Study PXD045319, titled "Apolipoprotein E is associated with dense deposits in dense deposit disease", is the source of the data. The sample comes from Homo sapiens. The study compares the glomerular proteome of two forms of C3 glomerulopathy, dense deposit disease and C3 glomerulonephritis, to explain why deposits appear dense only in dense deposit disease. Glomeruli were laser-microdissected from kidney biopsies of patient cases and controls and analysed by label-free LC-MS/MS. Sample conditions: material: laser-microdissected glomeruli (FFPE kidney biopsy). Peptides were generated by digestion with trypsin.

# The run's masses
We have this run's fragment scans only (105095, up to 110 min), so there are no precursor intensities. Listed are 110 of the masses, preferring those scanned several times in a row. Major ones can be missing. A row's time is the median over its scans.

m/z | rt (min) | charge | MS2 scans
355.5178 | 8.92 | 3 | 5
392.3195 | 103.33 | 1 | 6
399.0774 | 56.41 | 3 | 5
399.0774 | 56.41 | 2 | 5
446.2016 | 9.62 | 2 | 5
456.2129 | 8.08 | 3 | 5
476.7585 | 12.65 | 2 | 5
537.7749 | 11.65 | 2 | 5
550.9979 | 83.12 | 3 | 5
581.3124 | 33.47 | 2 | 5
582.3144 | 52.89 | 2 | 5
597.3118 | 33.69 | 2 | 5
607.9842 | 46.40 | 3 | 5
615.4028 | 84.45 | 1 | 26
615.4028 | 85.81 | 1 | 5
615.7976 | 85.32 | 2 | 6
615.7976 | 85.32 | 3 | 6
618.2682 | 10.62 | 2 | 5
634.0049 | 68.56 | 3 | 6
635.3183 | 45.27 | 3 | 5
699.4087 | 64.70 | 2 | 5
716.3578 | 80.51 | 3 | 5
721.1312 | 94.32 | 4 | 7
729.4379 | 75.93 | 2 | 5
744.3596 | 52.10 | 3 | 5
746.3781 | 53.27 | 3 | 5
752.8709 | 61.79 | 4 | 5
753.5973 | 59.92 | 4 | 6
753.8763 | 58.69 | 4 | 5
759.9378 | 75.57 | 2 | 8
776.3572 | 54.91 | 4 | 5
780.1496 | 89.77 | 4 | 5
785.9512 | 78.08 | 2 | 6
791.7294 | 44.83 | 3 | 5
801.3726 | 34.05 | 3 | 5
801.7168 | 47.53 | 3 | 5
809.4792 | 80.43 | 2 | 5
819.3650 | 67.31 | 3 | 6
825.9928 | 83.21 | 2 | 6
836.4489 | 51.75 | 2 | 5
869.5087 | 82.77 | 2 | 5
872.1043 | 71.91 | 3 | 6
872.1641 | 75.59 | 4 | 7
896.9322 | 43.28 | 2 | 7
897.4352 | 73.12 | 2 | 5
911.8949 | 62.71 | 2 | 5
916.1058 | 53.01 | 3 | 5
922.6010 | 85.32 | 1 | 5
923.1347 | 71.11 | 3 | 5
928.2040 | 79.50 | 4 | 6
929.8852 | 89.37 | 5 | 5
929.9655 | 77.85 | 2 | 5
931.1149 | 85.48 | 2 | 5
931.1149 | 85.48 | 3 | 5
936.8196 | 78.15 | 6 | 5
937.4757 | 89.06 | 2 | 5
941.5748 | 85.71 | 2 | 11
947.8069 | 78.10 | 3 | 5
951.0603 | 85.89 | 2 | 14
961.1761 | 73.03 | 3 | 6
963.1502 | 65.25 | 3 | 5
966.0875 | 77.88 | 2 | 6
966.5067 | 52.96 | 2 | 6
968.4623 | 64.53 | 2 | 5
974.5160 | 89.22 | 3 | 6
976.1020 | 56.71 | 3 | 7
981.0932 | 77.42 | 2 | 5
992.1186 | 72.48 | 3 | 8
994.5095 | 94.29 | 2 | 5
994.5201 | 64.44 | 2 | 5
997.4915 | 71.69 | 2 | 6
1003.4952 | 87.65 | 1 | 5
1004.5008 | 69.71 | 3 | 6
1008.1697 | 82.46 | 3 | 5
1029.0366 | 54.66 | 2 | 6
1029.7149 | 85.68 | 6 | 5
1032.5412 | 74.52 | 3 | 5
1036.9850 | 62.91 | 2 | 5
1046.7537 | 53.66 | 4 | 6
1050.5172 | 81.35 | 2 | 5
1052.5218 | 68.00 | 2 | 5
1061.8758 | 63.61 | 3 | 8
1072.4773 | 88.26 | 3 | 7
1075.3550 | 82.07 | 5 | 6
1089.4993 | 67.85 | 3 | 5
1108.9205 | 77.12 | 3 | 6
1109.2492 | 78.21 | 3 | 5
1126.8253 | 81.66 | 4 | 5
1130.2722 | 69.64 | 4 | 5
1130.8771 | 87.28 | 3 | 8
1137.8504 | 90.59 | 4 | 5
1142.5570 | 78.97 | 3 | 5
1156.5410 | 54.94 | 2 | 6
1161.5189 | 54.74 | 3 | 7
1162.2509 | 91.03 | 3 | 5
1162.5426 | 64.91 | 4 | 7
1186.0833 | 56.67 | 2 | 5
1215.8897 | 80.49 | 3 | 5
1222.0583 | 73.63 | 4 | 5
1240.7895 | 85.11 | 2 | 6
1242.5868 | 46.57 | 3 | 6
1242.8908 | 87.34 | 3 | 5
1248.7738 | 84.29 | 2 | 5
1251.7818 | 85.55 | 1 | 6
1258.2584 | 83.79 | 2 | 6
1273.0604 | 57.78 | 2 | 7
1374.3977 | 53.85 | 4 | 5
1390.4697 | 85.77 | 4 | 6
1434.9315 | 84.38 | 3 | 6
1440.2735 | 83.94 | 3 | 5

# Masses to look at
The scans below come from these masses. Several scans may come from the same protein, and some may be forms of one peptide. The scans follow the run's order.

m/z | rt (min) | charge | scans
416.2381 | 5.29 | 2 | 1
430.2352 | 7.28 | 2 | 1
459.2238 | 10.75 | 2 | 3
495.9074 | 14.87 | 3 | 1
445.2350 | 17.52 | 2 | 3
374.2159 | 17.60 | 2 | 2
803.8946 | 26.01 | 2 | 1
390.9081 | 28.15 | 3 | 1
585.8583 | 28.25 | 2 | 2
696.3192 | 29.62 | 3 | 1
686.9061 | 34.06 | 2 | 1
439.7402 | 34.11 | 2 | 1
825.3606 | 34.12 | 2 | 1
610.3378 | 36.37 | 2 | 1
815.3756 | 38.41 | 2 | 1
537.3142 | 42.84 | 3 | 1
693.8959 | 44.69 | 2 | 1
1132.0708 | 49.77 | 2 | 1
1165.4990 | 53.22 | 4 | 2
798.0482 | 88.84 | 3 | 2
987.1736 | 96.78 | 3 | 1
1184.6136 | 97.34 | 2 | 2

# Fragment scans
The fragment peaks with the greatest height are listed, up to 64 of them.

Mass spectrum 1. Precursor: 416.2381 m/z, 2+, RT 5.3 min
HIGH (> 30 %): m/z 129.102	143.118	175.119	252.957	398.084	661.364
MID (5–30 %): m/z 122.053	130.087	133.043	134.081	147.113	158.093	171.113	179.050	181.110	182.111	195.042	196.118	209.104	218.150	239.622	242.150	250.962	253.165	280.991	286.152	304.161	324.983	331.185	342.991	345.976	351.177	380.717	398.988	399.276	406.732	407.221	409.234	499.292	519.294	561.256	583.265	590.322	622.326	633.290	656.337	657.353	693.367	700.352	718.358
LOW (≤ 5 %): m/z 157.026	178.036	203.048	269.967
Fragment assignments: a2 143.12; y1-NH3 158.09; b2 171.11; y1 175.12; b3 242.15; y2-H2O 286.15; y2 304.16; y6++ 331.19; y7++ 380.72; y4 519.29; y5 590.32; b7 657.35; y6 661.36
Match: AVAASKER, near certain

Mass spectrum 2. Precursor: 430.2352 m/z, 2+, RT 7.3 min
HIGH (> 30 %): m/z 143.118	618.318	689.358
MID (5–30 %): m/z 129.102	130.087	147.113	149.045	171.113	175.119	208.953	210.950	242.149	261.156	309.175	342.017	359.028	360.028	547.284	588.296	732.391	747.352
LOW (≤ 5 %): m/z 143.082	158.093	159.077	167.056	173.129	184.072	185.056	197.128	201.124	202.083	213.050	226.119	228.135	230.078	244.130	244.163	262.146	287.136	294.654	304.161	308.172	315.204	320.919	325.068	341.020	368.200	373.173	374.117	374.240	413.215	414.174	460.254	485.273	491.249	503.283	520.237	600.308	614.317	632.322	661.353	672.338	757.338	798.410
Against scan 1, the neutral mass is about 27.99 Da heavier. Shared peaks include that scan's b2, b3, y1 and y2. Shifted by that mass: that scan's y4 to 547.28, y5 to 618.32, y6 to 689.36.
Fragment assignments: int. AA 143.08; a2 143.12; y1-NH3 158.09; int. AS 159.08; b2 171.11; y1 175.12; int. SK[Formyl]-H2O 226.12; b3 242.15; int. SK[Formyl] 244.13; y2-NH3 287.14; y2 304.16; int. SK[Formyl]E 373.17; y3 460.25; y4 547.28; y5-H2O 600.31; y5 618.32; y6-NH3 672.34; y6 689.36
Match: AVAASK[Formyl]ER, very likely

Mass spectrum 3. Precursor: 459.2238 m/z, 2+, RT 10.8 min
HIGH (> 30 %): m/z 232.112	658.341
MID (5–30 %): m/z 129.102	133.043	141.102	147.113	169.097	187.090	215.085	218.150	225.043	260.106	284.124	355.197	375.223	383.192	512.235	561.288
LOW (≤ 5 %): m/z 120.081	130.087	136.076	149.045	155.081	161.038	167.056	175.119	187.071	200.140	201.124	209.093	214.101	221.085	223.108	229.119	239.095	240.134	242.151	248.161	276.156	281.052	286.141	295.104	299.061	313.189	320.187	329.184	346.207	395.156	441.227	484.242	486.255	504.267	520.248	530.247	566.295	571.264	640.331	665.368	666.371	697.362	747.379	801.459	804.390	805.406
Fragment assignments: y1-H2O 129.10; y1-NH3 130.09; a1 133.04; y1 147.11; int. PG 155.08; int. GE 187.07; int. EV-CO 201.12; int. EV 229.12; a2 232.11; b2 260.11; y2 276.16; int. PGE 284.12; int. GEV 286.14; y3 375.22; int. VPGE 383.19; y4-H2O 486.26; y4 504.27; int. PGEVE 512.24; y5 561.29; y6-H2O 640.33; y6 658.34
Match: C[Carbamidomethyl]VPGEVEK, near certain

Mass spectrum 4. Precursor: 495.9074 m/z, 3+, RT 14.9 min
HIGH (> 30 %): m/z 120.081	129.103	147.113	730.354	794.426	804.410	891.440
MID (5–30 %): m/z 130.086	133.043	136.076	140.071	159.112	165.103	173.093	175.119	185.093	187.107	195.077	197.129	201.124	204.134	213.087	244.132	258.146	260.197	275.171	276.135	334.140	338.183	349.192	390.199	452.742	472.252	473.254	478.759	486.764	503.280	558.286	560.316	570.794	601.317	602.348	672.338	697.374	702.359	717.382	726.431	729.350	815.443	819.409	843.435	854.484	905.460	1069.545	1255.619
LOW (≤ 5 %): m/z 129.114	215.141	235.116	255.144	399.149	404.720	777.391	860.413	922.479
Fragment assignments: imm(F) 120.08; imm(R) 129.11; y1 175.12; b2-H2O 213.09; int. DAF 334.14; y5++ 349.19; b4-H2O 399.15; y7-H2O++ 452.74; y4 560.32; y9++ 570.79; y5 697.37; y6-NH3 777.39; y6 794.43; y7-NH3 905.46; y7 922.48; y8 1069.55; y10 1255.62
Match: ETDAFQPHK[Formyl]QTR, very likely

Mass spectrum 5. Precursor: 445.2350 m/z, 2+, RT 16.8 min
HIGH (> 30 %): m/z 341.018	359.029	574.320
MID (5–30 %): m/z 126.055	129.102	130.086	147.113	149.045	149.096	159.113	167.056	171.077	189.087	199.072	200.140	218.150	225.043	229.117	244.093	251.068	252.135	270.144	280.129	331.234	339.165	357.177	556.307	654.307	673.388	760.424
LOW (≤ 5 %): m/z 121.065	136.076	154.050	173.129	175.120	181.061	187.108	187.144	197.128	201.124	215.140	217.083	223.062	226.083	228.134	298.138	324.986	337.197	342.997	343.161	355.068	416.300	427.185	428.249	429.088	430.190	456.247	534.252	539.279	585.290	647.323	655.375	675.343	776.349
Fragment assignments: y1-H2O 129.10; y1-NH3 130.09; y1 147.11; a2 189.09; b2-H2O 199.07; y2-H2O 200.14; y2-NH3 201.12; b2 217.08; y2 218.15; b3-H2O 298.14; y3 331.23; y6++ 337.20; int. ENL-H2O 339.17; int. VEN 343.16; int. ENL 357.18; b4-H2O 427.19; y4-NH3 428.25; int. SVEN 430.19; int. VENL 456.25; y5-H2O 556.31; y5 574.32; b6-H2O 654.31; y6-H2O 655.38; y6 673.39; y7 760.42
Match: ESVENLAK, near certain

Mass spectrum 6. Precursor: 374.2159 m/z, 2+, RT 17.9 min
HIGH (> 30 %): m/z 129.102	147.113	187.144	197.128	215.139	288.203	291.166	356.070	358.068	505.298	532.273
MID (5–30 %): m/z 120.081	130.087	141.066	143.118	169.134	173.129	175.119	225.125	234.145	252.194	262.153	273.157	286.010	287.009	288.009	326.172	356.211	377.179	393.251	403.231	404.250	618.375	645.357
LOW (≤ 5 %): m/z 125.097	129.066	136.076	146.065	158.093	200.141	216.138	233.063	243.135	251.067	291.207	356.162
Fragment assignments: y1-H2O 129.10; y1-NH3 130.09; y1 147.11; a2 215.14; b2-H2O 225.13; y2 234.15; b2 243.14; y3-H2O 273.16; y3 291.17; b3-H2O 326.17; y4 404.25; y5 505.30
Match: ELTIGSK, very likely / ELTLGSK, long shot
The sequence fits with Ile and with Leu.

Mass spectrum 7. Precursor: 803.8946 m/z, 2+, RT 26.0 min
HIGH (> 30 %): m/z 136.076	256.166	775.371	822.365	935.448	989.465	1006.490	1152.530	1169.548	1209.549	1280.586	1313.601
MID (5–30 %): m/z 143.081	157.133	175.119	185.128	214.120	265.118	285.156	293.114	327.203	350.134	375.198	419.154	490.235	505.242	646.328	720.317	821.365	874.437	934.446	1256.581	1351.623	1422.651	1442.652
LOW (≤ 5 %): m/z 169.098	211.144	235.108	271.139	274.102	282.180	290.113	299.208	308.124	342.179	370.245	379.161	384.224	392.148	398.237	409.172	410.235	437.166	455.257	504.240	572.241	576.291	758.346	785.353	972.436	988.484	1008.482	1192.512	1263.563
Fragment assignments: imm(Y) 136.08; int. AA 143.08; a2 157.13; y1 175.12; b2 185.13; int. AAA 214.12; b3 256.17; int. K[Formyl]N 271.14; a4 299.21; b4 327.20; a5 370.25; b5 398.24; b6 455.26; y4 490.24; y5 646.33; y6-NH3 758.35; y6 775.37; y7 874.44; y8-NH3 972.44; y8 989.47; y9 1152.53; y10-NH3 1192.51; y10 1209.55; y11-NH3 1263.56; y11 1280.59; y12 1351.62; y13 1422.65
Match: ALAAAGYDVEK[Formyl]NNSR, very likely

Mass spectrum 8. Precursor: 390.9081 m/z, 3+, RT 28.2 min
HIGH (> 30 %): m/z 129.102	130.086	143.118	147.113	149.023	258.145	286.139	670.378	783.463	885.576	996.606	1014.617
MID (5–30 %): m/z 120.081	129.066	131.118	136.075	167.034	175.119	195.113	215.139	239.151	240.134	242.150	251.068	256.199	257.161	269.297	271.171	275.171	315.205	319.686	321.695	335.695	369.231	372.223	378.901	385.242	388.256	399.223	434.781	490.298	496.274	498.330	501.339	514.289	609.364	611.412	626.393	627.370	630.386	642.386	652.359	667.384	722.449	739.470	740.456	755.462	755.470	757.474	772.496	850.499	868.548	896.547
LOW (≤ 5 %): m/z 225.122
Fragment assignments: y1-H2O 129.10; y1-NH3 130.09; a1 143.12; y1 147.11; y2-H2O 257.16; y2-NH3 258.15; b4++ 271.17; y2 275.17; b5++ 335.70; a3 385.24; y3 388.26; y4 501.34; y5 630.39; a5 642.39; b5 670.38; a6 755.47; b6 783.46; a7 868.55; b7 896.55
Match: K[Acetyl]ELKELIQK, toss-up / KELK[Acetyl]ELIQK, toss-up
Too few site-determining ions to place the modification firmly.

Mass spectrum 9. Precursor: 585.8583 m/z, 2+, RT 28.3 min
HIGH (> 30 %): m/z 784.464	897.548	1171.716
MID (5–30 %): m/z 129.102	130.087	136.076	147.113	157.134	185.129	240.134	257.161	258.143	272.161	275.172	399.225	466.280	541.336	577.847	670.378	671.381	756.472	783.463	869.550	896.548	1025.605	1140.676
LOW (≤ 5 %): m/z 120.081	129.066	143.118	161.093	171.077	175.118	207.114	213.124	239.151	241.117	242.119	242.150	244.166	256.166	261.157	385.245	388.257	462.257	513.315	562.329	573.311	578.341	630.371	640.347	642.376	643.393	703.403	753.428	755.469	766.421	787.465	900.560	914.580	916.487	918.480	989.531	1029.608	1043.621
Fragment assignments: y1-H2O 129.10; y1-NH3 130.09; imm(K(ac)) 143.12; y1 147.11; b2-H2O 240.13; b2-NH3 241.12; y2-H2O 257.16; b2 258.14; y2 275.17; y3 388.26; b4 541.34; b5 670.38; a6 755.47; b6 783.46; b7 896.55
Match: KELK[Acetyl]ELIQK, very likely

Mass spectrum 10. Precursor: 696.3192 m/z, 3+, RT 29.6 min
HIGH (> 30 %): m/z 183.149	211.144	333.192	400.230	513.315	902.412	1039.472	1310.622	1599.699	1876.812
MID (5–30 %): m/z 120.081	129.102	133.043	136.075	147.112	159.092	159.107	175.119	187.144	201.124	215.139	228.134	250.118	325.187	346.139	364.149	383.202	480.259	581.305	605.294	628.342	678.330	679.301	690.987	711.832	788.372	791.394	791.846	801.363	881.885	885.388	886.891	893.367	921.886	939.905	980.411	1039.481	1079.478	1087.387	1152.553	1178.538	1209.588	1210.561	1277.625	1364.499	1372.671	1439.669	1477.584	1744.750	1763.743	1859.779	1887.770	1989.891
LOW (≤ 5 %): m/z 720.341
Fragment assignments: imm(C(cam)) 133.04; imm(Y) 136.08; y1 175.12; a2 183.15; b2 211.14; int. IN 228.13; b3 325.19; y3-NH3 383.20; y3 400.23; y4 513.32; y10++ 605.29; y5 628.34; y12-NH3++ 711.83; y12++ 720.34; y6 788.37; y13-NH3++ 791.85; y14++ 881.89; y7-NH3 885.39; y7 902.41; y8 1039.47; y9 1152.55; y10 1209.59; y11 1310.62; y12 1439.67; y13 1599.70; y14-H2O 1744.75; y15-NH3 1859.78; y15 1876.81; y16 1989.89
Match: PINYC[Carbamidomethyl]ETGLHNC[Carbamidomethyl]DIPQR, near certain

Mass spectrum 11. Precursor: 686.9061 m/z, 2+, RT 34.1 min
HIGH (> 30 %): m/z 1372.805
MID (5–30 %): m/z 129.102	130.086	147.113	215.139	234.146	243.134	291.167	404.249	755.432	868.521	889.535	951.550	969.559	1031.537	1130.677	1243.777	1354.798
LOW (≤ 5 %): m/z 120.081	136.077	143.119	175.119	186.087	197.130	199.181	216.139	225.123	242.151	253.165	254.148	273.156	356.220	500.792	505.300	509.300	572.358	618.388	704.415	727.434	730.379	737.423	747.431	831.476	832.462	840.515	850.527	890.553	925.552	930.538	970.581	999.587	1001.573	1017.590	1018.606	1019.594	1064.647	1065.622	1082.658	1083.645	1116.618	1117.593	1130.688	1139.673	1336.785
Compared with scan 6, this peptide measures about 625.38 Da heavier. The peaks in common include that scan's b2, y1, y2, y3, y4 and y5.
Fragment assignments: y1-H2O 129.10; y1-NH3 130.09; y1 147.11; a2 215.14; y2-H2O 216.14; b2-H2O 225.12; y2 234.15; int. IQ 242.15; b2 243.13; y3-H2O 273.16; y3 291.17; b3 356.22; y4 404.25; y9-NH3++ 500.79; y5 505.30; y9++ 509.30; y6 618.39; a6 727.43; b6-H2O 737.42; y7 747.43; b6 755.43; a7 840.52; b7 868.52; y8 889.54; b8-H2O 951.55; b8 969.56; y9-H2O 999.59; y9 1017.59; b9-H2O 1064.65; b9-NH3 1065.62; b9 1082.66; y10 1130.68; b10 1139.67; y11 1243.78; parent 1372.81
Match: ELIQK[Methyl]ELTIGSK, very likely

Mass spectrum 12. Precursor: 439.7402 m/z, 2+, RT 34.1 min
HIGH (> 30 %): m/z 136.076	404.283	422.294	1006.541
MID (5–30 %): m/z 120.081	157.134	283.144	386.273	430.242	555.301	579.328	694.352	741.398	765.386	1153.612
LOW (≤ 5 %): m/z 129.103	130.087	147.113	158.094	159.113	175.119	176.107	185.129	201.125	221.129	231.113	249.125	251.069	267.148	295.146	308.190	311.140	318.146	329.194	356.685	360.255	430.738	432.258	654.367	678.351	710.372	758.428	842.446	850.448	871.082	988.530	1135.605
Fragment assignments: imm(F) 120.08; a2 157.13; y1-NH3 158.09; y1 175.12; b2 185.13; parent-H2O++ 430.74; y4 432.26; y5 579.33; y6 694.35; y7 765.39
Match: IADFGLSR, near certain
Likely co-fragmented peptide: YFFTSVSRPGR (3+, m/z 439.56): b2 311.14; y3 329.19; y7 758.43; y9 1006.54; y10 1153.61

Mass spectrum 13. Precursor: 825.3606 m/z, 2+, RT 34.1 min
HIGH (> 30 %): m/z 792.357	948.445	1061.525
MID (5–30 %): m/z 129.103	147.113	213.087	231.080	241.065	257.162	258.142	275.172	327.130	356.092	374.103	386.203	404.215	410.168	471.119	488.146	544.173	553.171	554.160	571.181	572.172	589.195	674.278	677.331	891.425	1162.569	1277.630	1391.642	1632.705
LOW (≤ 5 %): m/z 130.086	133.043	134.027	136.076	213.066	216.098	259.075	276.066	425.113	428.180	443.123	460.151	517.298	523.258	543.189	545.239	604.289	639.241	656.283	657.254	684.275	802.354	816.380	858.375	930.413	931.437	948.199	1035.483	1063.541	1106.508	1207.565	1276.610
Fragment assignments: no ion series assigned
Match: unknown

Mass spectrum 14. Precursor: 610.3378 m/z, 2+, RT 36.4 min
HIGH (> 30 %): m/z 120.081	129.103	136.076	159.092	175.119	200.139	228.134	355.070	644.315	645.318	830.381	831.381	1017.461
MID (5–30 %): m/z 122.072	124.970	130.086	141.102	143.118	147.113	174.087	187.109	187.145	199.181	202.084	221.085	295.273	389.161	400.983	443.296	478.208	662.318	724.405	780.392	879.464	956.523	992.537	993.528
Fragment assignments: y1-H2O 129.10; y1-NH3 130.09; imm(Y) 136.08; y1 147.11; a2 200.14; b2 228.13; y7 780.39; y8 879.46; y9 992.54
Match: NILVGENYVAK, very likely

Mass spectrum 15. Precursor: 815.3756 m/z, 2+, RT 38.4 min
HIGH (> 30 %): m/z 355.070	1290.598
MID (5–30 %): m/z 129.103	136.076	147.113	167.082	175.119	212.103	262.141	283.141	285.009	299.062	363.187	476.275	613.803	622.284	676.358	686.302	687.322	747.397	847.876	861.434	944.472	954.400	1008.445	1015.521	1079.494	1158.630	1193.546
Fragment assignments: y1-H2O 129.10; y1 147.11; int. PN 212.10; y2 262.14; int. PNA 283.14; y3 363.19; y4 476.28; b6 622.28; y6 676.36; y7 747.40; y8 861.43; y9-CH4SO 944.47; b9 954.40; y10 1079.49; y11 1193.55; y12 1290.60
Match: [Gln->pyro-Glu]-QDLPNAM[Oxidation]NAAEITDK, near certain

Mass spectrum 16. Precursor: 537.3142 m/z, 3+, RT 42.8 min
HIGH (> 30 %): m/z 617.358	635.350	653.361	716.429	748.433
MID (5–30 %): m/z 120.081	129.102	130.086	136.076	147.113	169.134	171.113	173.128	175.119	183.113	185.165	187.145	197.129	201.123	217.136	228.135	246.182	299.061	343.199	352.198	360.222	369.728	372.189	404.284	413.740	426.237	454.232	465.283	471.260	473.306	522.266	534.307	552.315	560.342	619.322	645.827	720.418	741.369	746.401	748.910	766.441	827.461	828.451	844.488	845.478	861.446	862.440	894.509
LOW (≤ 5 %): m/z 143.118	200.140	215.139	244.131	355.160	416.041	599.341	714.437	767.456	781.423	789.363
Fragment assignments: y1-H2O 129.10; y1-NH3 130.09; y1 147.11; int. LS-CO 173.13; int. LS-H2O 183.11; a2 187.15; b2-H2O 197.13; int. QV-CO 200.14; int. LS 201.12; b2 215.14; int. QV 228.14; int. VGS 244.13; y2 246.18; y3-NH3 343.20; b3 352.20; y3 360.22; int. QVGS 372.19; y8-H2O++ 413.74; b4 465.28; y4 473.31; b5-H2O 534.31; b5 552.32; y5 560.34; y6-H2O 599.34; y6 617.36; b6-H2O 635.35; b6 653.36; y7 716.43; b7-H2O 748.43; b7 766.44; y8-NH3 827.46; y8 844.49; b8 894.51
Match: ITHLSTLQVGSLNVK, near certain

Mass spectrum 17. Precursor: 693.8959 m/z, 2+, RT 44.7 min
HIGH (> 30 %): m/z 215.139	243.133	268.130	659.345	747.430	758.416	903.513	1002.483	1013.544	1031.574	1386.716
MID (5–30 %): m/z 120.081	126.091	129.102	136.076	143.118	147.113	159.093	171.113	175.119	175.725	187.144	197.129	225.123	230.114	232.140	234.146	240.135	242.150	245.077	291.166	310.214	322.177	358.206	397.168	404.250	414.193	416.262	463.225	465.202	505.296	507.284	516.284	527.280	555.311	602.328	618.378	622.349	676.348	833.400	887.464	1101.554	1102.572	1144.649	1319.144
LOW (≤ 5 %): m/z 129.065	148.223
Against scan 11, the neutral mass is about 13.98 Da heavier. The peaks in common include scan 11's b2, y1, y2, y3, y4, y5, y6 and y7. Shifted by that mass, divided by the ion's charge: that scan's y8 to 903.51, y9 to 1031.57, y9++ to 516.28, y10 to 1144.65.
Fragment assignments: y1-H2O 129.10; y1 147.11; a2 215.14; b2-H2O 225.12; y2 234.15; b2 243.13; y3 291.17; y4 404.25; y5 505.30; y9-H2O++ 507.28; y9++ 516.28; int. IQK[Formyl]E 527.28; y6 618.38; b5-H2O 622.35; y7 747.43; y8 903.51; y9-H2O 1013.54; y9 1031.57; y10 1144.65
Match: ELIQK[Formyl]ELTIGSK, very likely

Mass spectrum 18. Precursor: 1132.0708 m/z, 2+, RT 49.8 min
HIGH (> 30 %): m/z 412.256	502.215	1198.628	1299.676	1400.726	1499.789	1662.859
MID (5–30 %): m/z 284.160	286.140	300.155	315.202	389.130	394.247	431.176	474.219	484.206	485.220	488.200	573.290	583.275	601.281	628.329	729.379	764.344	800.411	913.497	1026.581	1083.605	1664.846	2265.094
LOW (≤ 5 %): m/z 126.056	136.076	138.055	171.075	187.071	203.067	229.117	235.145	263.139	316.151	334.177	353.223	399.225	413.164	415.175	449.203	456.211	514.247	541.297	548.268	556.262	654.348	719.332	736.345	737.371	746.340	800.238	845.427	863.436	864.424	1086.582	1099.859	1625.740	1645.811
Fragment assignments: imm(Y) 136.08; int. DA 187.07; b2 203.07; int. DI 229.12; int. VY-CO 235.15; int. VY 263.14; int. DAV 286.14; int. IDA 300.16; y3 315.20; b3 316.15; int. AVY 334.18; y4-H2O 394.25; int. IDAV 399.23; y4 412.26; b4-H2O 413.16; b4 431.18; int. DAVY 449.20; a5 474.22; b5-H2O 484.21; b5 502.22; y5 541.30; a6 573.29; b6-H2O 583.28; b6 601.28; y6 628.33; y7 729.38; a7 736.35; b7-H2O 746.34; b7 764.34; y8 800.41; y9 913.50; y10 1026.58; y11 1083.61; y12 1198.63; y13 1299.68; y14 1400.73; y15 1499.79; y16 1662.86
Match: SDIDAVYVTTN[Deamidated]GIIATSEPPAK, near certain

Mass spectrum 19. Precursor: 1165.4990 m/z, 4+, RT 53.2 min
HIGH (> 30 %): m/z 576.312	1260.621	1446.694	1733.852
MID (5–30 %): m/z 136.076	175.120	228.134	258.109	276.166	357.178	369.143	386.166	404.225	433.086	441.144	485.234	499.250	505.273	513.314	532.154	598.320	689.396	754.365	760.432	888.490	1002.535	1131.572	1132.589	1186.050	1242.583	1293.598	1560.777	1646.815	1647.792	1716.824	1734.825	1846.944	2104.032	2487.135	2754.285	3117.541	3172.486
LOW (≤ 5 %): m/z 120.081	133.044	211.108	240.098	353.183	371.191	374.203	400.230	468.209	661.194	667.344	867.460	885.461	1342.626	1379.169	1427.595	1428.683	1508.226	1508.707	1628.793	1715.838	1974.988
Fragment assignments: imm(F) 120.08; imm(C(cam)) 133.04; imm(Y) 136.08; y1 175.12; y3 400.23; b3 433.09; y4 513.31; b4 532.15; b5 661.19; y19++ 1186.05; y11-NH3 1293.60; y22++ 1342.63; y27 3172.49
Match: C[Pyro-carbamidomethyl]EC[Carbamidomethyl]VEGYQFSDEGTC[Carbamidomethyl]VAVVDQRPINYC[Carbamidomethyl]ETGLHNC[Carbamidomethyl]DIPQR, toss-up

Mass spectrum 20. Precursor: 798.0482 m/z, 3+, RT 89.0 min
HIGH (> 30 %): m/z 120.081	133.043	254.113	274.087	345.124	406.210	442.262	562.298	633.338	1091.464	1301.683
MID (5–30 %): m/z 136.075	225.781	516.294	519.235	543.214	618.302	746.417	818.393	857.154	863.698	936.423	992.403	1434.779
Fragment assignments: imm(F) 120.08; imm(C(cam)) 133.04; b2 274.09; b3 345.12; y3 406.21; int. FSFH 519.24; y5 562.30; y6 633.34; y7 746.42; b8 992.40; b9 1091.46; y12 1301.68
Match: [Acetyl]-AC[Carbamidomethyl]AEFSFHVPSLEELAGVMQK, very likely

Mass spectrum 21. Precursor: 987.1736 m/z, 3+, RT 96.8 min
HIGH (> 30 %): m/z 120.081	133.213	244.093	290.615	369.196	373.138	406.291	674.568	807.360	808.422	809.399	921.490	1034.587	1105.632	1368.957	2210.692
Fragment assignments: imm(F) 120.08; b2 244.09; b3 373.14; y7 808.42; y8 921.49; y9 1034.59; y10 1105.63
Match: DQEVNFQEYVTFLGALALIYNEALK[Methyl]G, long shot / DQEVNFQEYVTFLGALALIYNE[Methyl]ALKG, long shot
Too few site-determining ions to place the modification firmly.

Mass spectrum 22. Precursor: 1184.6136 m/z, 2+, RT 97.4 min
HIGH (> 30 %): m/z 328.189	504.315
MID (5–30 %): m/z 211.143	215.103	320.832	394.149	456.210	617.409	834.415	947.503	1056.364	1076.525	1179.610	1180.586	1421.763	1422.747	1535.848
Fragment assignments: int. LP 211.14; b2 215.10; b3 328.19; y4 504.32; y5 617.41; b7 834.42; b8 947.50; b9 1076.53; y10 1179.61
Match: DVLFMDLIELMQSSELPFIK, very likely

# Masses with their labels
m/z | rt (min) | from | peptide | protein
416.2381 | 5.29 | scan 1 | AVAASKER | H1-4 (or a close relative)
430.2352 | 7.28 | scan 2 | AVAASK[Formyl]ER | H1-4 (or a close relative)
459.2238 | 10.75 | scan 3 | C[Carbamidomethyl]VPGEVEK | NID1
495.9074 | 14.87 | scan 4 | ETDAFQPHK[Formyl]QTR | NID1
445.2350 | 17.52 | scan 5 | ESVENLAK | NID1
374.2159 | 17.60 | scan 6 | ELTIGSK | S100A6 (or a close relative)
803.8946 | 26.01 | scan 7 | ALAAAGYDVEK[Formyl]NNSR | H1-4 (or a close relative)
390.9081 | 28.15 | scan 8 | K[Acetyl]ELKELIQK (site uncertain) | S100A6
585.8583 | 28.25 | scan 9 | KELK[Acetyl]ELIQK | S100A6
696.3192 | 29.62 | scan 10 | PINYC[Carbamidomethyl]ETGLHNC[Carbamidomethyl]DIPQR | NID1
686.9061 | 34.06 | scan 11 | ELIQK[Methyl]ELTIGSK | S100A6
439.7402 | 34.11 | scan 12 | IADFGLSR | TEK (or a close relative)
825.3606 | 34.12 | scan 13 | unknown | -
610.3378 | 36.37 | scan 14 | NILVGENYVAK | TEK
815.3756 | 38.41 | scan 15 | [Gln->pyro-Glu]-QDLPNAM[Oxidation]NAAEITDK | ARF1 (or a close relative)
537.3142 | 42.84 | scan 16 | ITHLSTLQVGSLNVK | HAGH
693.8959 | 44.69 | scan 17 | ELIQK[Formyl]ELTIGSK | S100A6
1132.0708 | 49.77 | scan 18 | SDIDAVYVTTN[Deamidated]GIIATSEPPAK | NID1
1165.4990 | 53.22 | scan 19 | C[Pyro-carbamidomethyl]EC[Carbamidomethyl]VEGYQFSDEGTC[Carbamidomethyl]VAVVDQRPINYC[Carbamidomethyl]ETGLHNC[Carbamidomethyl]DIPQR (only a guess) | NID1, if the peptide is right
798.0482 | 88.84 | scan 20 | [Acetyl]-AC[Carbamidomethyl]AEFSFHVPSLEELAGVMQK | C11orf54
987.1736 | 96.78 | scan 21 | DQEVNFQEYVTFLGALALIYNEALK[Methyl]G (only a guess) | S100A6, if the peptide is right
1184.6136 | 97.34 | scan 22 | DVLFMDLIELMQSSELPFIK | MYO1E

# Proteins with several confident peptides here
- Scans 1, 2 and 7: 2 peptides of Histone H1.4 (H1-4, P10412). These scans cover residues 47-54 and 65-79 of its 219 residues. Each could also come from a close relative.
- Scans 3, 4, 5, 10 and 18: 5 peptides of Nidogen-1 (NID1, P14543). These scans cover residues 69-90, 244-251, 758-774, 839-846 and 1183-1194 of its 1247 residues. Scan 19 may belong here too.
- Scans 6, 8, 9, 11 and 17: 3 peptides of Protein S100-A6 (S100A6, P06703). These scans cover residues 32-47 of its 90 residues. 1 of the peptides could also come from a close relative. Scan 21 may belong here too.
- Scans 12 and 14: 2 peptides of Angiopoietin-1 receptor (TEK, Q02763). These scans cover residues 969-987 of its 1124 residues. 1 of the peptides could also come from a close relative.